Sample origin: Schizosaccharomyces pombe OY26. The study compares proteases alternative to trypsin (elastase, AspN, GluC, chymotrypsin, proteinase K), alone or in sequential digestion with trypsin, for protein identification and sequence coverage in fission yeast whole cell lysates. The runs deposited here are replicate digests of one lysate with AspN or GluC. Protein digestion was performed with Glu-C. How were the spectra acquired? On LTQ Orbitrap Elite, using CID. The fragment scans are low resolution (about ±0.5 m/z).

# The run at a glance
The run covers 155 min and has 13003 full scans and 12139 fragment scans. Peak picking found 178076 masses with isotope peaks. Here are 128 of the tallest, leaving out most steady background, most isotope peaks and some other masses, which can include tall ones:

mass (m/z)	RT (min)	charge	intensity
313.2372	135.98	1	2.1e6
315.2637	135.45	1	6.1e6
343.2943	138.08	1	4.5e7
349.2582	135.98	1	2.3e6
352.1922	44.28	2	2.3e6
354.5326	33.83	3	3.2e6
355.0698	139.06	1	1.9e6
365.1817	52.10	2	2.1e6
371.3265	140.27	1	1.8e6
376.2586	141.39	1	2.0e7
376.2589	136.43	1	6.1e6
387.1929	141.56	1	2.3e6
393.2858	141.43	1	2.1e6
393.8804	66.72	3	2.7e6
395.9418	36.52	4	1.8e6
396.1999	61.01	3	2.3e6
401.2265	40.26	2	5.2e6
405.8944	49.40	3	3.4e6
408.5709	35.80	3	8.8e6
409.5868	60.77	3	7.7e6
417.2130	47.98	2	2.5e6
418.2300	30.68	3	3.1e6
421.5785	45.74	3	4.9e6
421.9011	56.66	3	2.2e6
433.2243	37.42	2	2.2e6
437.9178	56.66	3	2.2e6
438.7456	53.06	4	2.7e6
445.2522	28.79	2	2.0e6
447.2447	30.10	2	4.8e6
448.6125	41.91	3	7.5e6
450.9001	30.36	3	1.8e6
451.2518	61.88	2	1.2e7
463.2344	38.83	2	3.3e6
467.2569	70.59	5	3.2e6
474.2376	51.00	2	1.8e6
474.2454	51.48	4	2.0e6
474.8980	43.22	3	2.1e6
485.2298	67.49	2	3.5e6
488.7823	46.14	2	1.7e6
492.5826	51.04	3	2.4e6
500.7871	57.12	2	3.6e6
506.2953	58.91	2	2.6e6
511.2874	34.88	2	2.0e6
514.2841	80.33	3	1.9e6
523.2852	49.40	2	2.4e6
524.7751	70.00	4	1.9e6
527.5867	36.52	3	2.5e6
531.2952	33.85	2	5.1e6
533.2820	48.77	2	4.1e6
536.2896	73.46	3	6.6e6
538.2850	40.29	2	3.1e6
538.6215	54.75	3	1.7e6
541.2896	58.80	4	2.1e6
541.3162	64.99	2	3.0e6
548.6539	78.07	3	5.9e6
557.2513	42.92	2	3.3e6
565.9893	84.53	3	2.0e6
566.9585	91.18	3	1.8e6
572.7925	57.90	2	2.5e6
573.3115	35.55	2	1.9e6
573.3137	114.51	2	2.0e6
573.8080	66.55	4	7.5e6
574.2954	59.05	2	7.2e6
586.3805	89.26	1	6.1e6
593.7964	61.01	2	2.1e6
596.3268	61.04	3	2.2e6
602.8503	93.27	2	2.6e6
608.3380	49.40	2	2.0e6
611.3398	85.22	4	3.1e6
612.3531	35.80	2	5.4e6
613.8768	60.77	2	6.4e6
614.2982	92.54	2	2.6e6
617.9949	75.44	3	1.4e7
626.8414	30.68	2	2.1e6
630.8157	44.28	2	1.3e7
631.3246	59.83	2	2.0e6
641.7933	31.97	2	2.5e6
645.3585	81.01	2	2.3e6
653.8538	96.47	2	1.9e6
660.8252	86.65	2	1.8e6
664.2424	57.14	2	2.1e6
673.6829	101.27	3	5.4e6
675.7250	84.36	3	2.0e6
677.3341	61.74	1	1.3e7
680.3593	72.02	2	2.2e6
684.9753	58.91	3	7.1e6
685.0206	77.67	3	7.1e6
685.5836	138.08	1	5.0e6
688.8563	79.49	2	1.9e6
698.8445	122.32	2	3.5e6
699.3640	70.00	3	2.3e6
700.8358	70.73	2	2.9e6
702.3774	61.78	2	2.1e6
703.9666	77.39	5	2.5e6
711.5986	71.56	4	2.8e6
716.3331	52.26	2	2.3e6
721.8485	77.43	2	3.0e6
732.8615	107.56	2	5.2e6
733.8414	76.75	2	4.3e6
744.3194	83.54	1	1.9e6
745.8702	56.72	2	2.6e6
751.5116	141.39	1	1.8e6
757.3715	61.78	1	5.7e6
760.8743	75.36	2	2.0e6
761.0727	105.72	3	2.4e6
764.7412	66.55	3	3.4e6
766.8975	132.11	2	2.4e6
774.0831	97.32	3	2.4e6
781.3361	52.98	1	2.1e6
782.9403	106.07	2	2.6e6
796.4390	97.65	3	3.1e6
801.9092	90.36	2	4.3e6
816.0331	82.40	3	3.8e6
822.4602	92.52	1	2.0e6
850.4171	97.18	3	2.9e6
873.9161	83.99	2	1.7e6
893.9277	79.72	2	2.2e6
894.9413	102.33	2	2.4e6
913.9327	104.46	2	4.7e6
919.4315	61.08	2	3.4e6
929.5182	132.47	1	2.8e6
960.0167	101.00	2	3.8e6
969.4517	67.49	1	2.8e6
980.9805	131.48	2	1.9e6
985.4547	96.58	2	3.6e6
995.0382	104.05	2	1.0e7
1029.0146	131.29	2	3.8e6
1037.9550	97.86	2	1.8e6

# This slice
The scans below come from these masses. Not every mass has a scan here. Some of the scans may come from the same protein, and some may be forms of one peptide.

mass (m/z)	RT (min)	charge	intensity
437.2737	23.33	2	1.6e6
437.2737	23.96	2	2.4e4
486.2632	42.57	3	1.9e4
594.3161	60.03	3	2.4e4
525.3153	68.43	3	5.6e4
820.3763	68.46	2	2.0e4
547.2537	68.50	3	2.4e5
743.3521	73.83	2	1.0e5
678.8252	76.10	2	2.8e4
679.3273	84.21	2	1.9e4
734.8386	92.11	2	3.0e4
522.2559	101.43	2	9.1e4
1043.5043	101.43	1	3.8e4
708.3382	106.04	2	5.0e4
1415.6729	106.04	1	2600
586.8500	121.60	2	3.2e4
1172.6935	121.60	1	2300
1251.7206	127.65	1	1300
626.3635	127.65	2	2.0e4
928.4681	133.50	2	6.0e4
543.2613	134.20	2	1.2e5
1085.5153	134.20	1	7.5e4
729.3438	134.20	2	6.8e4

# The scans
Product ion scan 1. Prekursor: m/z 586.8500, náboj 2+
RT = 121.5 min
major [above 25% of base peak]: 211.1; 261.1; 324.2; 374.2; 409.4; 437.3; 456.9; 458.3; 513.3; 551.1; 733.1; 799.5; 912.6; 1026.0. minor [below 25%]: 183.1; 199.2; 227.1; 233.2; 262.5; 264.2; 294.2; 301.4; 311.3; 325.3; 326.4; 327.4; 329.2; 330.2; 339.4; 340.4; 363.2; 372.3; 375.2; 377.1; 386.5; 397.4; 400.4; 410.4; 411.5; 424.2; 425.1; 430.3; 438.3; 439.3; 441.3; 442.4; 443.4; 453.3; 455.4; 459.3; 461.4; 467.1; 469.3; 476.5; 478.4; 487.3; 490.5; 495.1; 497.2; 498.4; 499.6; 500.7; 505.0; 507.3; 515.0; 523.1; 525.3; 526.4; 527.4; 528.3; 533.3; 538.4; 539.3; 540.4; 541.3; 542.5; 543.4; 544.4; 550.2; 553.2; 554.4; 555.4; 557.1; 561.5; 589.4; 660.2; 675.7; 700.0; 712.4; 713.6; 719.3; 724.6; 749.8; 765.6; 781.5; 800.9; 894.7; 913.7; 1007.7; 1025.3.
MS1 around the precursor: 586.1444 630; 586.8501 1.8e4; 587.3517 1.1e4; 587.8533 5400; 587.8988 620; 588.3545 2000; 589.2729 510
Putative peptide: IFISQPILLE
Estimated probability: 95%
Source protein: Serine/threonine-protein phosphatase PP1-1 (dis2, P13681)
Ion assignments:
  261.1 y2
  487.3 y4
  712.4 y6
  912.6 y8
  461.4 b4
  589.4 b5
  469.3 y4-18
  1007.7 b9-18
  233.2 a2
  374.2 y3 or b3
  799.5 y7 or b7
  713.6 y6+i
  913.7 y8+i

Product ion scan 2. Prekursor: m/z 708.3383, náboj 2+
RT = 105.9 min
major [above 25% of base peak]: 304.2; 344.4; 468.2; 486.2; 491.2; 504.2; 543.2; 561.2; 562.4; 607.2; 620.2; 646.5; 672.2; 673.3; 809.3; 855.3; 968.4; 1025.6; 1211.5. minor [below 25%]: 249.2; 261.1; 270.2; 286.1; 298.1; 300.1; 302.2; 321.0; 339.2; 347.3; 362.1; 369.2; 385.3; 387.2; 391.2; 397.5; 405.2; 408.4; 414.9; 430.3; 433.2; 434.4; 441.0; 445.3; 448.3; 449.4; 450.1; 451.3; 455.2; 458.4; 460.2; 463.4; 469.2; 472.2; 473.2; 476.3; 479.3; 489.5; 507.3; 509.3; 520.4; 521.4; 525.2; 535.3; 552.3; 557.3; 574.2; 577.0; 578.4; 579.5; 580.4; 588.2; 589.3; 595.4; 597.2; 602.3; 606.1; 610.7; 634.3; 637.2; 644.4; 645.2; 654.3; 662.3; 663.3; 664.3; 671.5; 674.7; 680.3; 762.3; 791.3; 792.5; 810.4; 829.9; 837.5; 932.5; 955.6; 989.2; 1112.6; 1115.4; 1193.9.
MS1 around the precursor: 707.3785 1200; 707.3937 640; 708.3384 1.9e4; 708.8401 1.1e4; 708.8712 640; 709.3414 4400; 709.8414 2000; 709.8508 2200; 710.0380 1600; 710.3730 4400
Putative peptide: AQTFLFTSESVGE
Estimated probability: 95%
Other candidates: AQTFLTFSESVGE (5%)
Source protein: S-adenosylmethionine synthase (sam1, O60198)
Ion assignments, taking the likeliest candidate:
  304.2 y3
  391.2 y4
  520.4 y5
  607.2 y6
  855.3 y8
  968.4 y9
  1115.4 y10
  448.3 b4
  561.2 b5
  809.3 b7
  1025.6 b9
  1112.6 b10
  1211.5 b11
  286.1 y3-18
  430.3 b4-18
  543.2 b5-18
  791.3 b7-18
  810.4 b7+i

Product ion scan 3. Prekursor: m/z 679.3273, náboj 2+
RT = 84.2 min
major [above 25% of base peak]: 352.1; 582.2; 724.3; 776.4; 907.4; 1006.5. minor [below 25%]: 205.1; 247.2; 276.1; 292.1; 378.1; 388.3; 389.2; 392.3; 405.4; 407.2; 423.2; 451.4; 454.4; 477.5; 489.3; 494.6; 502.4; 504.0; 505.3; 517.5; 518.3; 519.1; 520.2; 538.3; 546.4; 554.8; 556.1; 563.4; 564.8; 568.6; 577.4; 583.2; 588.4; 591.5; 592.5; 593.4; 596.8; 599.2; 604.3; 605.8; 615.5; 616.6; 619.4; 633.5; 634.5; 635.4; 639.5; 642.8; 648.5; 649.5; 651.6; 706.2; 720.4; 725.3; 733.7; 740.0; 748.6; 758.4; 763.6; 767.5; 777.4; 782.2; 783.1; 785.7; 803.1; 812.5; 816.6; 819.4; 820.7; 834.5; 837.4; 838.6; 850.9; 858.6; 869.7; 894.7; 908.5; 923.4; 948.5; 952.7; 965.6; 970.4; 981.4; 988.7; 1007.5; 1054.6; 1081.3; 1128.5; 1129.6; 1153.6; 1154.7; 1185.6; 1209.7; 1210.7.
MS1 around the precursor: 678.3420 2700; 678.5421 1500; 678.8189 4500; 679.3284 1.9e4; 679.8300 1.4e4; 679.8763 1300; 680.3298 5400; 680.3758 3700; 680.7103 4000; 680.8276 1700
Putative peptide: TASKTGMVMVFGE
Estimated probability: 99%
Source protein: S-adenosylmethionine synthase (sam1, O60198)
Ion assignments:
  205.1 y2
  352.1 y3
  451.4 y4
  582.2 y5
  970.4 y9
  1185.6 y11
  593.4 y11^2
  388.3 b4
  489.3 b5
  546.4 b6
  776.4 b8
  907.4 b9
  454.4 b9^2
  1006.5 b10
  504.0 b10^2
  1153.6 b11
  577.4 b11^2
  758.4 b8-18
  583.2 y5+i
  777.4 b8+i
  908.5 b9+i
  1007.5 b10+i
  1154.7 b11+i

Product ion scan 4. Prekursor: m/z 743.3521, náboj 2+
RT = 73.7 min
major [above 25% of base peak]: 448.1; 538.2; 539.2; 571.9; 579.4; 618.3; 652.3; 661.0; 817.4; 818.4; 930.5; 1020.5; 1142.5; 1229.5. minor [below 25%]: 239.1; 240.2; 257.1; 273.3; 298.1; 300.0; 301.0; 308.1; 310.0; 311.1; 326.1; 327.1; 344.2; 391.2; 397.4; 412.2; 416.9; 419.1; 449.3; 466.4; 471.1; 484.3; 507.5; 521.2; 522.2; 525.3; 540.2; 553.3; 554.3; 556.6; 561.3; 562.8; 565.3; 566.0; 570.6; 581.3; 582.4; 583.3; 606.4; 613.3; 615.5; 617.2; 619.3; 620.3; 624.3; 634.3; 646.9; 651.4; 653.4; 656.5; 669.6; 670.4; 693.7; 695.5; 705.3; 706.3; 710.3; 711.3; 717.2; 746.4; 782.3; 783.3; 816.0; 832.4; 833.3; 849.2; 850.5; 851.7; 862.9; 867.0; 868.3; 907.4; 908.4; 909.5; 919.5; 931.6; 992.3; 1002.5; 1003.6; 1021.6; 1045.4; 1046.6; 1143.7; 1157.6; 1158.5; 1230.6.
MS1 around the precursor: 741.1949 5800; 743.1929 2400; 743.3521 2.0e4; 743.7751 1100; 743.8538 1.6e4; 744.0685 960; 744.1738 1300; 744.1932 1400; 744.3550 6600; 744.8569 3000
Putative peptide: QQSPDIAQGLHYE
Estimated probability: 99%
Source protein: S-adenosylmethionine synthase (sam1, O60198)
Ion assignments:
  311.1 y2
  448.1 y3
  561.3 y4
  618.3 y5
  746.4 y6
  817.4 y7
  930.5 y8
  1045.4 y9
  1142.5 y10
  571.9 y10^2
  1229.5 y11
  615.5 y11^2
  257.1 b2
  344.2 b3
  868.3 b8
  239.1 b2-18
  240.2 b2-17
  326.1 b3-18
  327.1 b3-17
  538.2 b5-18
  539.2 b5-17
  651.4 b6-18
  652.3 b6-17
  850.5 b8-18
  907.4 b9-18
  908.4 b9-17
  1020.5 b10-18
  1157.6 b11-18
  1158.5 b11-17
  449.3 y3+i
  540.2 b5-17+i
  619.3 y5+i
  653.4 b6-17+i
  818.4 y7+i
  909.5 b9-17+i
  931.6 y8+i
  1021.6 b10-18+i
  1046.6 y9+i
  1143.7 y10+i
  1230.6 y11+i

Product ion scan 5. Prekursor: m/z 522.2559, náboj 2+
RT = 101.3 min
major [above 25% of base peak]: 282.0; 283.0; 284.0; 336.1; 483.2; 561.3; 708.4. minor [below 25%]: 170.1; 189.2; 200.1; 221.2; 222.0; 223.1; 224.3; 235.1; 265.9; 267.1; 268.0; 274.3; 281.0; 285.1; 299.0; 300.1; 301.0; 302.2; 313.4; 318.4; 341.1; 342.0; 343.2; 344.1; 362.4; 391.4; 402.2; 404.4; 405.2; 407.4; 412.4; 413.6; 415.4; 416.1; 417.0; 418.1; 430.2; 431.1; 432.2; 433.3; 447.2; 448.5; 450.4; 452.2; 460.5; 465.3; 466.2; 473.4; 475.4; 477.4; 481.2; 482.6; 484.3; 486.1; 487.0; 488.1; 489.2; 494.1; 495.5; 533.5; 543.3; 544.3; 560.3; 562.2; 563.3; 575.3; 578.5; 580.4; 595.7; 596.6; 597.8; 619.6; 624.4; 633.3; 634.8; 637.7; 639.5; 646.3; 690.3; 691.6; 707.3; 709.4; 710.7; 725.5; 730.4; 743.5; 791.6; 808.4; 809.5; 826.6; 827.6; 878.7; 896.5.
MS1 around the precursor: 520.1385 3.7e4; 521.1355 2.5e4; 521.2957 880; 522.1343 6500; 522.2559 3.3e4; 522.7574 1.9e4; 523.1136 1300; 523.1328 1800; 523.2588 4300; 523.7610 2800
Relative to scan 2, this peptide measures about 372.16 Da lighter. Recurring here: scan 2's b5 and b7. Moved by the same mass: scan 2's y6 to 235.1 (y2 here), y8 to 483.2 (y4 here).
Putative peptide: AQTFLFTSE
Estimated probability: 99%
Source protein: S-adenosylmethionine synthase (sam1, O60198)
Ion assignments:
  235.1 y2
  336.1 y3
  483.2 y4
  200.1 b2
  561.3 b5
  708.4 b6
  809.5 b7
  896.5 b8
  430.2 b4-18
  543.3 b5-18
  690.3 b6-18
  484.3 y4+i
  562.2 b5+i
  709.4 b6+i

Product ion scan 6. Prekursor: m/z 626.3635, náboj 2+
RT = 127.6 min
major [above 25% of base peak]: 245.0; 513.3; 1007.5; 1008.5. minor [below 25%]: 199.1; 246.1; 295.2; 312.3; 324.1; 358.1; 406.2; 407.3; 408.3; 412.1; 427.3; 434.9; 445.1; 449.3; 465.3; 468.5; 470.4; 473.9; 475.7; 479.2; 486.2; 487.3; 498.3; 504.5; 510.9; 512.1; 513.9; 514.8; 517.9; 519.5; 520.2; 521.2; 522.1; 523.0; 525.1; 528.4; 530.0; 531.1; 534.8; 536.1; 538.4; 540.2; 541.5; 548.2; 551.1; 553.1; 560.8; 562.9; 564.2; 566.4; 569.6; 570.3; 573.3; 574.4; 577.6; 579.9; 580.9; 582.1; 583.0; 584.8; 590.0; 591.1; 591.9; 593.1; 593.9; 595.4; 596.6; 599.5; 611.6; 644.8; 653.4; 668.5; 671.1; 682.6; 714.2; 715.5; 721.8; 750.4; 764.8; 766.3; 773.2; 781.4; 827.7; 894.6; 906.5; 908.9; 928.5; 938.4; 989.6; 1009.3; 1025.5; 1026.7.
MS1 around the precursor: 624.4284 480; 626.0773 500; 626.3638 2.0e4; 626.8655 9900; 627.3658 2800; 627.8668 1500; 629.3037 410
Putative peptide: (+42.01)-ALPTIDLKIPE
Estimated probability: 99%
Source protein: DNA replication licensing factor mcm7 (mcm7, O75001)
Ion assignments:
  245.0 y2
  358.1 y3
  486.2 y4
  714.2 y6
  1025.5 y9
  513.3 y9^2
  570.3 y10^2
  538.4 b5
  653.4 b6
  766.3 b7
  894.6 b8
  1007.5 b9
  520.2 b5-18
  989.6 b9-18
  504.5 b9^2 or y9-18^2
  487.3 y4+i
  521.2 b5-18+i
  1008.5 b9+i

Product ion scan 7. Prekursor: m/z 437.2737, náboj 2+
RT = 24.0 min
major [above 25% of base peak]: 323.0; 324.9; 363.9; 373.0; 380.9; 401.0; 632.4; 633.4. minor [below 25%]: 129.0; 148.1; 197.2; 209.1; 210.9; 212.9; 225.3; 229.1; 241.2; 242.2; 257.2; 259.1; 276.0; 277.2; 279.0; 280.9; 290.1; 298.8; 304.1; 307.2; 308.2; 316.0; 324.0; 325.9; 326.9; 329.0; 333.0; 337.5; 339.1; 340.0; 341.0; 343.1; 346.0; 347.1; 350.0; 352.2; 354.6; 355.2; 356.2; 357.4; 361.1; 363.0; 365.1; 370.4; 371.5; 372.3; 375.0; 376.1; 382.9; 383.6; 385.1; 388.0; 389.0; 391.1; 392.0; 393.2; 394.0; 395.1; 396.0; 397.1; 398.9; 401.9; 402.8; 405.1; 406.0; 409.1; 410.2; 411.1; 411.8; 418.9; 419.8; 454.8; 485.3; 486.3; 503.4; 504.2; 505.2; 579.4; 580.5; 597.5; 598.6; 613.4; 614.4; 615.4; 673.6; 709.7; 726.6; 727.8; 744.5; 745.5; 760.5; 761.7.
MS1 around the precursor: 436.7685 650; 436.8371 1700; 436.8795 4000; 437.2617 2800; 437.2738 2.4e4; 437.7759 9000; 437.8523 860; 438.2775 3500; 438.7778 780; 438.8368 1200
Putative peptide: LKKKVEE
Estimated probability: 90%
Ion assignments:
  148.1 y1
  376.1 y3
  504.2 y4
  632.4 y5
  760.5 y6
  380.9 y6^2
  242.2 b2
  370.4 b3
  597.5 b5
  726.6 b6
  363.9 b6^2
  259.1 y2-18
  614.4 y5-18
  225.3 b2-17
  579.4 b5-18
  505.2 y4+i
  633.4 y5+i
  727.8 b6+i
  761.7 y6+i

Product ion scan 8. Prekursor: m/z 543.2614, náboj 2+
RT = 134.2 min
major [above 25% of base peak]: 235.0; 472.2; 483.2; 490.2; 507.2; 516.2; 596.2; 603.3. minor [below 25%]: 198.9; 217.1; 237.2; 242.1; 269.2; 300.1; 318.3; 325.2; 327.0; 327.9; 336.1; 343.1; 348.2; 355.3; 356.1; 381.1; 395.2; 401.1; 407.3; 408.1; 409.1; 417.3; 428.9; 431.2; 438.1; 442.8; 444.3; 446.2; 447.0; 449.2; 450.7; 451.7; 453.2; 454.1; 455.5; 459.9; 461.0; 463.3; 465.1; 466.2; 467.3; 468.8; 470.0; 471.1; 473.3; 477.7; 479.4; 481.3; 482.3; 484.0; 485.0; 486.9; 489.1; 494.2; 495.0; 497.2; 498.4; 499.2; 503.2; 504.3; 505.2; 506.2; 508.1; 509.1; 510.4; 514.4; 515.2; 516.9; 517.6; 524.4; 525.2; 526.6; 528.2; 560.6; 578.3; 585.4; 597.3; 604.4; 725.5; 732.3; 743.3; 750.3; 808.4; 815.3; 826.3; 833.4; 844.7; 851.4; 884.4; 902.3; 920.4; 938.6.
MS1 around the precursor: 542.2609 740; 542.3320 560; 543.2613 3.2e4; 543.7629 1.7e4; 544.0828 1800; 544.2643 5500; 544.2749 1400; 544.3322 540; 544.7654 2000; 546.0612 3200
Against scan 5, this peptide measures about 42.01 Da heavier. Shared peaks include that scan's y2, y3 and y4. Moved by the same mass: scan 5's b2 to 242.1, b5 to 603.3, b6 to 750.3, b7 to 851.4.
Putative peptide: (+42.01)-AQTFLFTSE
Estimated probability: 99%
Source protein: S-adenosylmethionine synthase (sam1, O60198)
Ion assignments:
  235.0 y2
  336.1 y3
  483.2 y4
  596.2 y5
  743.3 y6
  242.1 b2
  343.1 b3
  490.2 b4
  603.3 b5
  750.3 b6
  851.4 b7
  465.1 y4-18
  578.3 y5-18
  826.3 y7-18
  472.2 b4-18
  732.3 b6-18
  833.4 b7-18
  920.4 b8-18
  466.2 y4-18+i
  473.3 b4-18+i
  484.0 y4+i
  597.3 y5+i
  604.4 b5+i

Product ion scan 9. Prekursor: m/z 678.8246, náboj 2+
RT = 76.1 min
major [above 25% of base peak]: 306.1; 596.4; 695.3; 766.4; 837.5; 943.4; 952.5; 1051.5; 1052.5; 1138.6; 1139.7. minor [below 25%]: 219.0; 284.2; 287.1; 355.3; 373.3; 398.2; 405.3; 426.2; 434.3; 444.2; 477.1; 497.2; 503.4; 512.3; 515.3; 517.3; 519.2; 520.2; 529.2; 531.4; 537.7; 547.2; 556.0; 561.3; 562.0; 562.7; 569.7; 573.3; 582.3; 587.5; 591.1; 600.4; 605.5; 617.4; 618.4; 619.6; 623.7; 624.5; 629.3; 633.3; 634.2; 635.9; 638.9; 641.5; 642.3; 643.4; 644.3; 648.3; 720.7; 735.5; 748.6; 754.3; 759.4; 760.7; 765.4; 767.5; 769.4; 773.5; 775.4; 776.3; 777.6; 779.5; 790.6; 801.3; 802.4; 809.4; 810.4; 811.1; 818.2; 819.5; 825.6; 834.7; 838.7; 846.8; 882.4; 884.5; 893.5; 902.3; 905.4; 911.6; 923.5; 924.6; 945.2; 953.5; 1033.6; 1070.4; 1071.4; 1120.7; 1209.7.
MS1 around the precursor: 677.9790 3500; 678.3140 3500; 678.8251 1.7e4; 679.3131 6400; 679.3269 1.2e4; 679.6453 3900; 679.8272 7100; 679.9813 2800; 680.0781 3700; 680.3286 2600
Putative peptide: ASKFGGFAADVSAE
Estimated probability: 99%
Source protein: Chromatin structure-remodeling complex subunit sfh1 (sfh1, Q9USM3)
Ion assignments:
  219.0 y2
  306.1 y3
  405.3 y4
  520.2 y5
  809.4 y8
  923.5 y10
  1070.4 y11
  287.1 b3
  434.3 b4
  695.3 b7
  766.4 b8
  837.5 b9
  952.5 b10
  1051.5 b11
  1138.6 b12
  905.4 y10-18
  767.5 b8+i
  838.7 b9+i
  924.6 y10+i
  953.5 b10+i
  1052.5 b11+i
  1071.4 y11+i
  1139.7 b12+i

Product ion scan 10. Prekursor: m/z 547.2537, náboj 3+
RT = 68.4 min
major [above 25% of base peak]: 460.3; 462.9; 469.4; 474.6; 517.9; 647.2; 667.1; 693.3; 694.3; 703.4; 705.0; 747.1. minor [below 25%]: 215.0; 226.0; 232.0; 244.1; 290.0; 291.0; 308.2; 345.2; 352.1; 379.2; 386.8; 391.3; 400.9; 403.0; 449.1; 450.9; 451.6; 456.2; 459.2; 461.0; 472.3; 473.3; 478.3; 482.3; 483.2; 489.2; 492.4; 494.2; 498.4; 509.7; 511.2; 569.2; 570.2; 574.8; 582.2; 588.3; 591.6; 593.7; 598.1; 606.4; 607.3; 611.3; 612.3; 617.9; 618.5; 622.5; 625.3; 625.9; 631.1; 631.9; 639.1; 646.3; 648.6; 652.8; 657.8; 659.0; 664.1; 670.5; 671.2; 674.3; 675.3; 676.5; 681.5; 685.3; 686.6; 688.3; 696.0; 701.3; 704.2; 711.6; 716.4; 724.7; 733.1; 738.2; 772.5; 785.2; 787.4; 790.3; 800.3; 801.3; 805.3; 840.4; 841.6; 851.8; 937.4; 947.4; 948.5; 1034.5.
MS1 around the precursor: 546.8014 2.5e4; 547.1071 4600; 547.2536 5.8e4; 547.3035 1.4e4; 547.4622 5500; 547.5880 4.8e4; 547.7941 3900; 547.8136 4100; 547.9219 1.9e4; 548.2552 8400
Putative peptide: AC(+57.02)LKDDPFSKVAC(+57.02)E
Estimated probability: 99%
Source protein: S-adenosylmethionine synthase (sam1, O60198)
Ion assignments:
  308.2 y2
  379.2 y3
  478.3 y4
  606.4 y5
  693.3 y6
  840.4 y7
  937.4 y8
  469.4 y8^2
  648.6 y11^2
  705.0 y12^2
  232.0 b2
  345.2 b3
  703.4 b6
  800.3 b7
  400.9 b7^2
  947.4 b8
  474.6 b8^2
  667.1 b12^2
  747.1 b13^2
  498.4 b13^3
  290.0 y2-18
  696.0 y12-18^2
  685.3 b6-18
  622.5 b11-18^2
  657.8 b12-18^2
  460.3 y8-18^2 or y4-18
  517.9 b9^2 or y9-18^2
  675.3 y6-18 or a6
  607.3 y5+i
  694.3 y6+i
  704.2 b6+i
  801.3 b7+i
  841.6 y7+i
  948.5 b8+i

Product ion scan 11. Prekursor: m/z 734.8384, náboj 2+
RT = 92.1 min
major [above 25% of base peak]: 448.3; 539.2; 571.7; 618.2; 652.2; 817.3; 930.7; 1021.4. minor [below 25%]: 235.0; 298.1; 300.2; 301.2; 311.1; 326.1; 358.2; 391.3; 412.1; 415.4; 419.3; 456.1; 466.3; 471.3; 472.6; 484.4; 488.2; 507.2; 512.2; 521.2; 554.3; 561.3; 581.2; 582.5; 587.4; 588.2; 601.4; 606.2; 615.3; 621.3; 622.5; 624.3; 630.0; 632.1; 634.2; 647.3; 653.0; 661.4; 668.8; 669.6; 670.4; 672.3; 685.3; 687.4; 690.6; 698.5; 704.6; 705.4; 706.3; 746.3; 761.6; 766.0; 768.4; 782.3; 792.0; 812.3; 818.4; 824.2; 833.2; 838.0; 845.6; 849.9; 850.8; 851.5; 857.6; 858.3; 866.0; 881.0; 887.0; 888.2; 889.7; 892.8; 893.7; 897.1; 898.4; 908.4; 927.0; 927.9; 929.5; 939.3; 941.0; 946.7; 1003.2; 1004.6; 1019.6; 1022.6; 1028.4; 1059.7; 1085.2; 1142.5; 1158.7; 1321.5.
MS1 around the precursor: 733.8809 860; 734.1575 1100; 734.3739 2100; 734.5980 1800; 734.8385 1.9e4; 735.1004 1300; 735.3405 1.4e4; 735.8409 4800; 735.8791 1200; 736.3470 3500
Against scan 4, the neutral mass is about 17.03 Da lighter. Recurring here: scan 4's y3, y4, y5, y6, y7, y10, y10^2 and y11^2. Shifted by that mass: that scan's b8 to 851.5.
Putative peptide: (-17.03)-QQSPDIAQGLHYE
Estimated probability: 99%
Source protein: S-adenosylmethionine synthase (sam1, O60198)
Ion assignments:
  311.1 y2
  448.3 y3
  561.3 y4
  618.2 y5
  746.3 y6
  817.3 y7
  1142.5 y10
  571.7 y10^2
  615.3 y11^2
  539.2 b5
  652.2 b6
  851.5 b8
  908.4 b9
  1021.4 b10
  1158.7 b11
  1028.4 y9-17
  521.2 b5-18
  634.2 b6-18
  705.4 b7-18
  706.3 b7-17
  624.3 a6
  818.4 y7+i
  1022.6 b10+i

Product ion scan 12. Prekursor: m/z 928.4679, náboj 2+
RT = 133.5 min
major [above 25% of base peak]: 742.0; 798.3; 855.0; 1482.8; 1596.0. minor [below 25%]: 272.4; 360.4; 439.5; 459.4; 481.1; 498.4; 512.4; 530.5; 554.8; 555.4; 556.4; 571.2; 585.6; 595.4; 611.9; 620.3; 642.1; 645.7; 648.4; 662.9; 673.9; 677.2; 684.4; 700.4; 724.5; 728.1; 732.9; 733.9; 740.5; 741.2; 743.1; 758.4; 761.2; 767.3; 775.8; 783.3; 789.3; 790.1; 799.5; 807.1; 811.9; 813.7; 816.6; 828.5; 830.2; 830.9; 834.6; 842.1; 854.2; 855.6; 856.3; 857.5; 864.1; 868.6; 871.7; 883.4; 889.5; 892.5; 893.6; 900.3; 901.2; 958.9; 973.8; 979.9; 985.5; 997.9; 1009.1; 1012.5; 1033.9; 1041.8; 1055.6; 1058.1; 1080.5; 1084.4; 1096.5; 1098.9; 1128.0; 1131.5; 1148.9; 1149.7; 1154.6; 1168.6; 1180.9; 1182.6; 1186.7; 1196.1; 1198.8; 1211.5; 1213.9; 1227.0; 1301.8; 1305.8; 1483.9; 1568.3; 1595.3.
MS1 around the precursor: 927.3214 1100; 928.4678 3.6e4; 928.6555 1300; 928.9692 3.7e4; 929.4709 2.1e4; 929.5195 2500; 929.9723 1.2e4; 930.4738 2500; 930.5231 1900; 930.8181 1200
Putative peptide: (+42.01)-SNPDVDLDSIIDRLLE
Estimated probability: 99%
Source protein: Serine/threonine-protein phosphatase PP1-1 (dis2, P13681)
Ion assignments:
  530.5 y4
  645.7 y5
  758.4 y6
  871.7 y7
  1186.7 y10
  1301.8 y11
  864.1 y15^2
  555.4 b5
  783.3 b7
  985.5 b9
  1211.5 b11
  1482.8 b13
  742.0 b13^2
  1596.0 b14
  512.4 y4-18
  740.5 y6-18
  1055.6 y9-18
  1168.6 y10-18
  1080.5 b10-18
  798.3 b14^2 or y14-18^2
  855.0 b15^2 or y15-18^2
  556.4 b5+i
  1483.9 b13+i

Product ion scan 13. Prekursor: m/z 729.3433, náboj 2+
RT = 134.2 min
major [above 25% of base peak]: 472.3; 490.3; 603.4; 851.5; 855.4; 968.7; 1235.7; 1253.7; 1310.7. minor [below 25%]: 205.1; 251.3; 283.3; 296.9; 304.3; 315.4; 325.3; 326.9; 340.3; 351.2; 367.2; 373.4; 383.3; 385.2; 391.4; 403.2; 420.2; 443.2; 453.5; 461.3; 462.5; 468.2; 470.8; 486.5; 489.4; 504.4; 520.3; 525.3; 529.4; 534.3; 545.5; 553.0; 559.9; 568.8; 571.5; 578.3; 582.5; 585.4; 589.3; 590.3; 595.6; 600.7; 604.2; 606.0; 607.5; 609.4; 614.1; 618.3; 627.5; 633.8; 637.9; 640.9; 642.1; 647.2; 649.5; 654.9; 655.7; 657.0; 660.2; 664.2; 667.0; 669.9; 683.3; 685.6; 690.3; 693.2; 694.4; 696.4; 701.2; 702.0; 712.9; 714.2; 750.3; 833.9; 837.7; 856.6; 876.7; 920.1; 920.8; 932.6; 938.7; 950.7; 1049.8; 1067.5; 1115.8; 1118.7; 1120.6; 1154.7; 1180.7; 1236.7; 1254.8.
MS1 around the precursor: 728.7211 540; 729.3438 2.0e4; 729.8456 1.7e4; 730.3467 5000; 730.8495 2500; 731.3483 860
Against scan 2, this peptide measures about 42.01 Da heavier. Recurring here: that scan's y3, y4, y5, y6, y8 and y9. Shifted by that mass: that scan's b4 to 490.3, b5 to 603.4, b7 to 851.5, b9 to 1067.5, b10 to 1154.7.
Putative peptide: (+42.01)-AQTFLFTSESVGE
Estimated probability: 99%
Source protein: S-adenosylmethionine synthase (sam1, O60198)
Ion assignments:
  205.1 y2
  304.3 y3
  391.4 y4
  520.3 y5
  607.5 y6
  855.4 y8
  968.7 y9
  490.3 b4
  603.4 b5
  750.3 b6
  851.5 b7
  1067.5 b9
  1154.7 b10
  1253.7 b11
  1310.7 b12
  589.3 y6-18
  690.3 y7-18
  325.3 b3-18
  472.3 b4-18
  585.4 b5-18
  1235.7 b11-18
  604.2 b5+i
  856.6 y8+i
  1254.8 b11+i

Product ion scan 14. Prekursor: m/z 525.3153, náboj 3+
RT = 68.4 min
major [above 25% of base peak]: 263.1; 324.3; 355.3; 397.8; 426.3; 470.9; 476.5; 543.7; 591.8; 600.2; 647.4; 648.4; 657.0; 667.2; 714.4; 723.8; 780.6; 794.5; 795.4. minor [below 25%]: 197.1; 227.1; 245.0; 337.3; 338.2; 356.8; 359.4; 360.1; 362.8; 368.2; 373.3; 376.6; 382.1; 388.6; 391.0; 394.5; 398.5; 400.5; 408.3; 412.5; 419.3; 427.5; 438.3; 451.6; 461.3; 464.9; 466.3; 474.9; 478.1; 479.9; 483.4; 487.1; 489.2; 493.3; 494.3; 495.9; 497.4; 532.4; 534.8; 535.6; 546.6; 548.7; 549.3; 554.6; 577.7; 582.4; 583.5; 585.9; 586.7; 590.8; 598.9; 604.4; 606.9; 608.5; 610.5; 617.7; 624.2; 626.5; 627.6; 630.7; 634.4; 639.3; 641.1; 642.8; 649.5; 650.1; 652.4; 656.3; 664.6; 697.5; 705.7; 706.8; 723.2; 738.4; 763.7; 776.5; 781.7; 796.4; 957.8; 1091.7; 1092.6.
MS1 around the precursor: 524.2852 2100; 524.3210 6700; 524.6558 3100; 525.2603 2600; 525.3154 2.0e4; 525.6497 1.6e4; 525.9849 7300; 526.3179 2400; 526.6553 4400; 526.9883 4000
Putative peptide: KIIKPTVPAHLLDE
Estimated probability: 99%
Source protein: S-adenosylmethionine synthase (sam1, O60198)
Ion assignments:
  263.1 y2
  489.2 y4
  626.5 y5
  697.5 y6
  794.5 y7
  397.8 y7^2
  1091.7 y10
  546.6 y10^2
  610.5 y11^2
  667.2 y12^2
  723.8 y13^2
  355.3 b3
  483.4 b4
  780.6 b7
  391.0 b7^2
  474.9 b9^2
  543.7 b10^2
  600.2 b11^2
  714.4 b13^2
  476.5 b13^3
  337.3 b3-18
  647.4 b12-18^2
  781.7 b7+i
  795.4 y7+i
  1092.6 y10+i

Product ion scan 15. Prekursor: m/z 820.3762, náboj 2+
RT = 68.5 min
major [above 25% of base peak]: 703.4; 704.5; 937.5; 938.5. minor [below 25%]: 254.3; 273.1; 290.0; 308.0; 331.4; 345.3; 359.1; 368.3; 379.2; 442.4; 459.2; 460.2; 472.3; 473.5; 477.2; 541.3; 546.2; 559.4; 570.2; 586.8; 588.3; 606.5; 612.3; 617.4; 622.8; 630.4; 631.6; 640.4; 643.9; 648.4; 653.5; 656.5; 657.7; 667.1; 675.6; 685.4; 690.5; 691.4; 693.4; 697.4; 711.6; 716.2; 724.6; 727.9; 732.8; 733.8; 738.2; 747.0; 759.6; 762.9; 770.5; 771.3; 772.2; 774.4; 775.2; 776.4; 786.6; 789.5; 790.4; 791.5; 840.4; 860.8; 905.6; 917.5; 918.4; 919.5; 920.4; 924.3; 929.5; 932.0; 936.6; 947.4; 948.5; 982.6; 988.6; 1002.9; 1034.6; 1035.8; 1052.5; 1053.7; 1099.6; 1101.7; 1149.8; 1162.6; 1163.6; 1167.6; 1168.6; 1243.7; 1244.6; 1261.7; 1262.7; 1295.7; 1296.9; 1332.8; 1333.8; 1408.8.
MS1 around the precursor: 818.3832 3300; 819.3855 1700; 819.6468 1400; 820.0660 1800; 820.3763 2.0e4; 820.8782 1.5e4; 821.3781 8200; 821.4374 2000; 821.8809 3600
The same neutral mass as scan 10, in a different charge state and at about the same time. Recurring here: scan 10's b12^2, b13^2, y2, y3, y5, y6, y7 and y8.
Putative peptide: AC(+57.02)LKDDPFSKVAC(+57.02)E
Estimated probability: 99%
Source protein: S-adenosylmethionine synthase (sam1, O60198)
Ion assignments:
  308.0 y2
  379.2 y3
  606.5 y5
  693.4 y6
  840.4 y7
  937.5 y8
  1052.5 y9
  1167.6 y10
  1295.7 y11
  1408.8 y12
  345.3 b3
  588.3 b5
  703.4 b6
  947.4 b8
  1034.6 b9
  1162.6 b10
  1261.7 b11
  631.6 b11^2
  1332.8 b12
  667.1 b12^2
  747.0 b13^2
  460.2 y4-18
  920.4 y8-17
  570.2 b5-18
  685.4 b6-18
  929.5 b8-18
  1243.7 b11-18
  704.5 b6+i
  938.5 y8+i
  948.5 b8+i
  1053.7 y9+i
  1163.6 b10+i
  1168.6 y10+i
  1262.7 b11+i
  1296.9 y11+i
  1333.8 b12+i

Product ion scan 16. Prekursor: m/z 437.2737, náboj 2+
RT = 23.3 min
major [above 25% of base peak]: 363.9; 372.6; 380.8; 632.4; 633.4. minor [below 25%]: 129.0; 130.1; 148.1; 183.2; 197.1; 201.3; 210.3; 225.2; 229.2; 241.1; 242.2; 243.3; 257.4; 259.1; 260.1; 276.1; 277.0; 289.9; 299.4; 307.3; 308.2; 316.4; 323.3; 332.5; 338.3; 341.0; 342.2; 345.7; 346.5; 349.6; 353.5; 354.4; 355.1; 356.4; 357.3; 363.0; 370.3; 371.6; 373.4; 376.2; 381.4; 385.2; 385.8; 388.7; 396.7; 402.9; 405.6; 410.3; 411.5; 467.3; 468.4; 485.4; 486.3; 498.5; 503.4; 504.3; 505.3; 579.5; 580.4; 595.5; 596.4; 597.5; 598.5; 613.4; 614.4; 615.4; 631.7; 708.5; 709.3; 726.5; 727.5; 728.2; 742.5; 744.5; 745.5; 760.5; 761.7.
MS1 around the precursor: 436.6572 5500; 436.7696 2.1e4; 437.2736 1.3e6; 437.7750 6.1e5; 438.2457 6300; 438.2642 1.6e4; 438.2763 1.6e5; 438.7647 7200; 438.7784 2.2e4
The same precursor as scan 7. Shared peaks include scan 7's b5, b6, b6^2, y1, y4, y5, y6 and y6^2.
Putative peptide: LKKKVEE
Estimated probability: 90%
Ion assignments:
  148.1 y1
  504.3 y4
  632.4 y5
  760.5 y6
  380.8 y6^2
  242.2 b2
  370.3 b3
  597.5 b5
  726.5 b6
  363.9 b6^2
  259.1 y2-18
  614.4 y5-18
  225.2 b2-17
  579.5 b5-18
  505.3 y4+i
  580.4 b5-18+i
  598.5 b5+i
  633.4 y5+i
  727.5 b6+i
  761.7 y6+i

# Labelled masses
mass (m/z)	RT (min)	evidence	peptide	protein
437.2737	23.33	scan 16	LKKKVEE	-
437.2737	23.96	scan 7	LKKKVEE	-
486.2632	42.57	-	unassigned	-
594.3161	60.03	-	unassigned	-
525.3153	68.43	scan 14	KIIKPTVPAHLLDE	sam1
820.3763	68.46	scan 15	AC(+57.02)LKDDPFSKVAC(+57.02)E	sam1
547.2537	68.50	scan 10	AC(+57.02)LKDDPFSKVAC(+57.02)E	sam1
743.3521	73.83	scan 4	QQSPDIAQGLHYE	sam1
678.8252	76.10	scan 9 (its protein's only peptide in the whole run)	ASKFGGFAADVSAE	sfh1 (rests on one peptide)
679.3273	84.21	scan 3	TASKTGMVMVFGE	sam1
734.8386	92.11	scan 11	(-17.03)-QQSPDIAQGLHYE	sam1
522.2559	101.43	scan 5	AQTFLFTSE	sam1
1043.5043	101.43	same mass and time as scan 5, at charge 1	AQTFLFTSE	sam1
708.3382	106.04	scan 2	AQTFLFTSESVGE	sam1
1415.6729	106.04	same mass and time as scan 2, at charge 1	AQTFLFTSESVGE	sam1
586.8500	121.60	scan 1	IFISQPILLE	dis2
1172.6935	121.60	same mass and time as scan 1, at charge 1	IFISQPILLE	dis2
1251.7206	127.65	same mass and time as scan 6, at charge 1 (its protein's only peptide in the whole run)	(+42.01)-ALPTIDLKIPE	mcm7 (rests on one peptide)
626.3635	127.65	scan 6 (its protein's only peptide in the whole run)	(+42.01)-ALPTIDLKIPE	mcm7 (rests on one peptide)
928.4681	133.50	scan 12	(+42.01)-SNPDVDLDSIIDRLLE	dis2
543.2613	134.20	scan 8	(+42.01)-AQTFLFTSE	sam1
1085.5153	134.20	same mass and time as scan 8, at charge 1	(+42.01)-AQTFLFTSE	sam1
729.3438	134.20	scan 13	(+42.01)-AQTFLFTSESVGE	sam1

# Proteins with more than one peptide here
- Scans 1 and 12: 2 peptides of Serine/threonine-protein phosphatase PP1-1 (dis2, P13681). These scans cover residues 2-17 and 44-53 of its 327 residues.
- Scans 2, 3, 4, 5, 8, 10, 11, 13, 14 and 15: 6 peptides of S-adenosylmethionine synthase (sam1, O60198). These scans cover residues 2-14, 31-57, 99-111 and 212-225 of its 382 residues.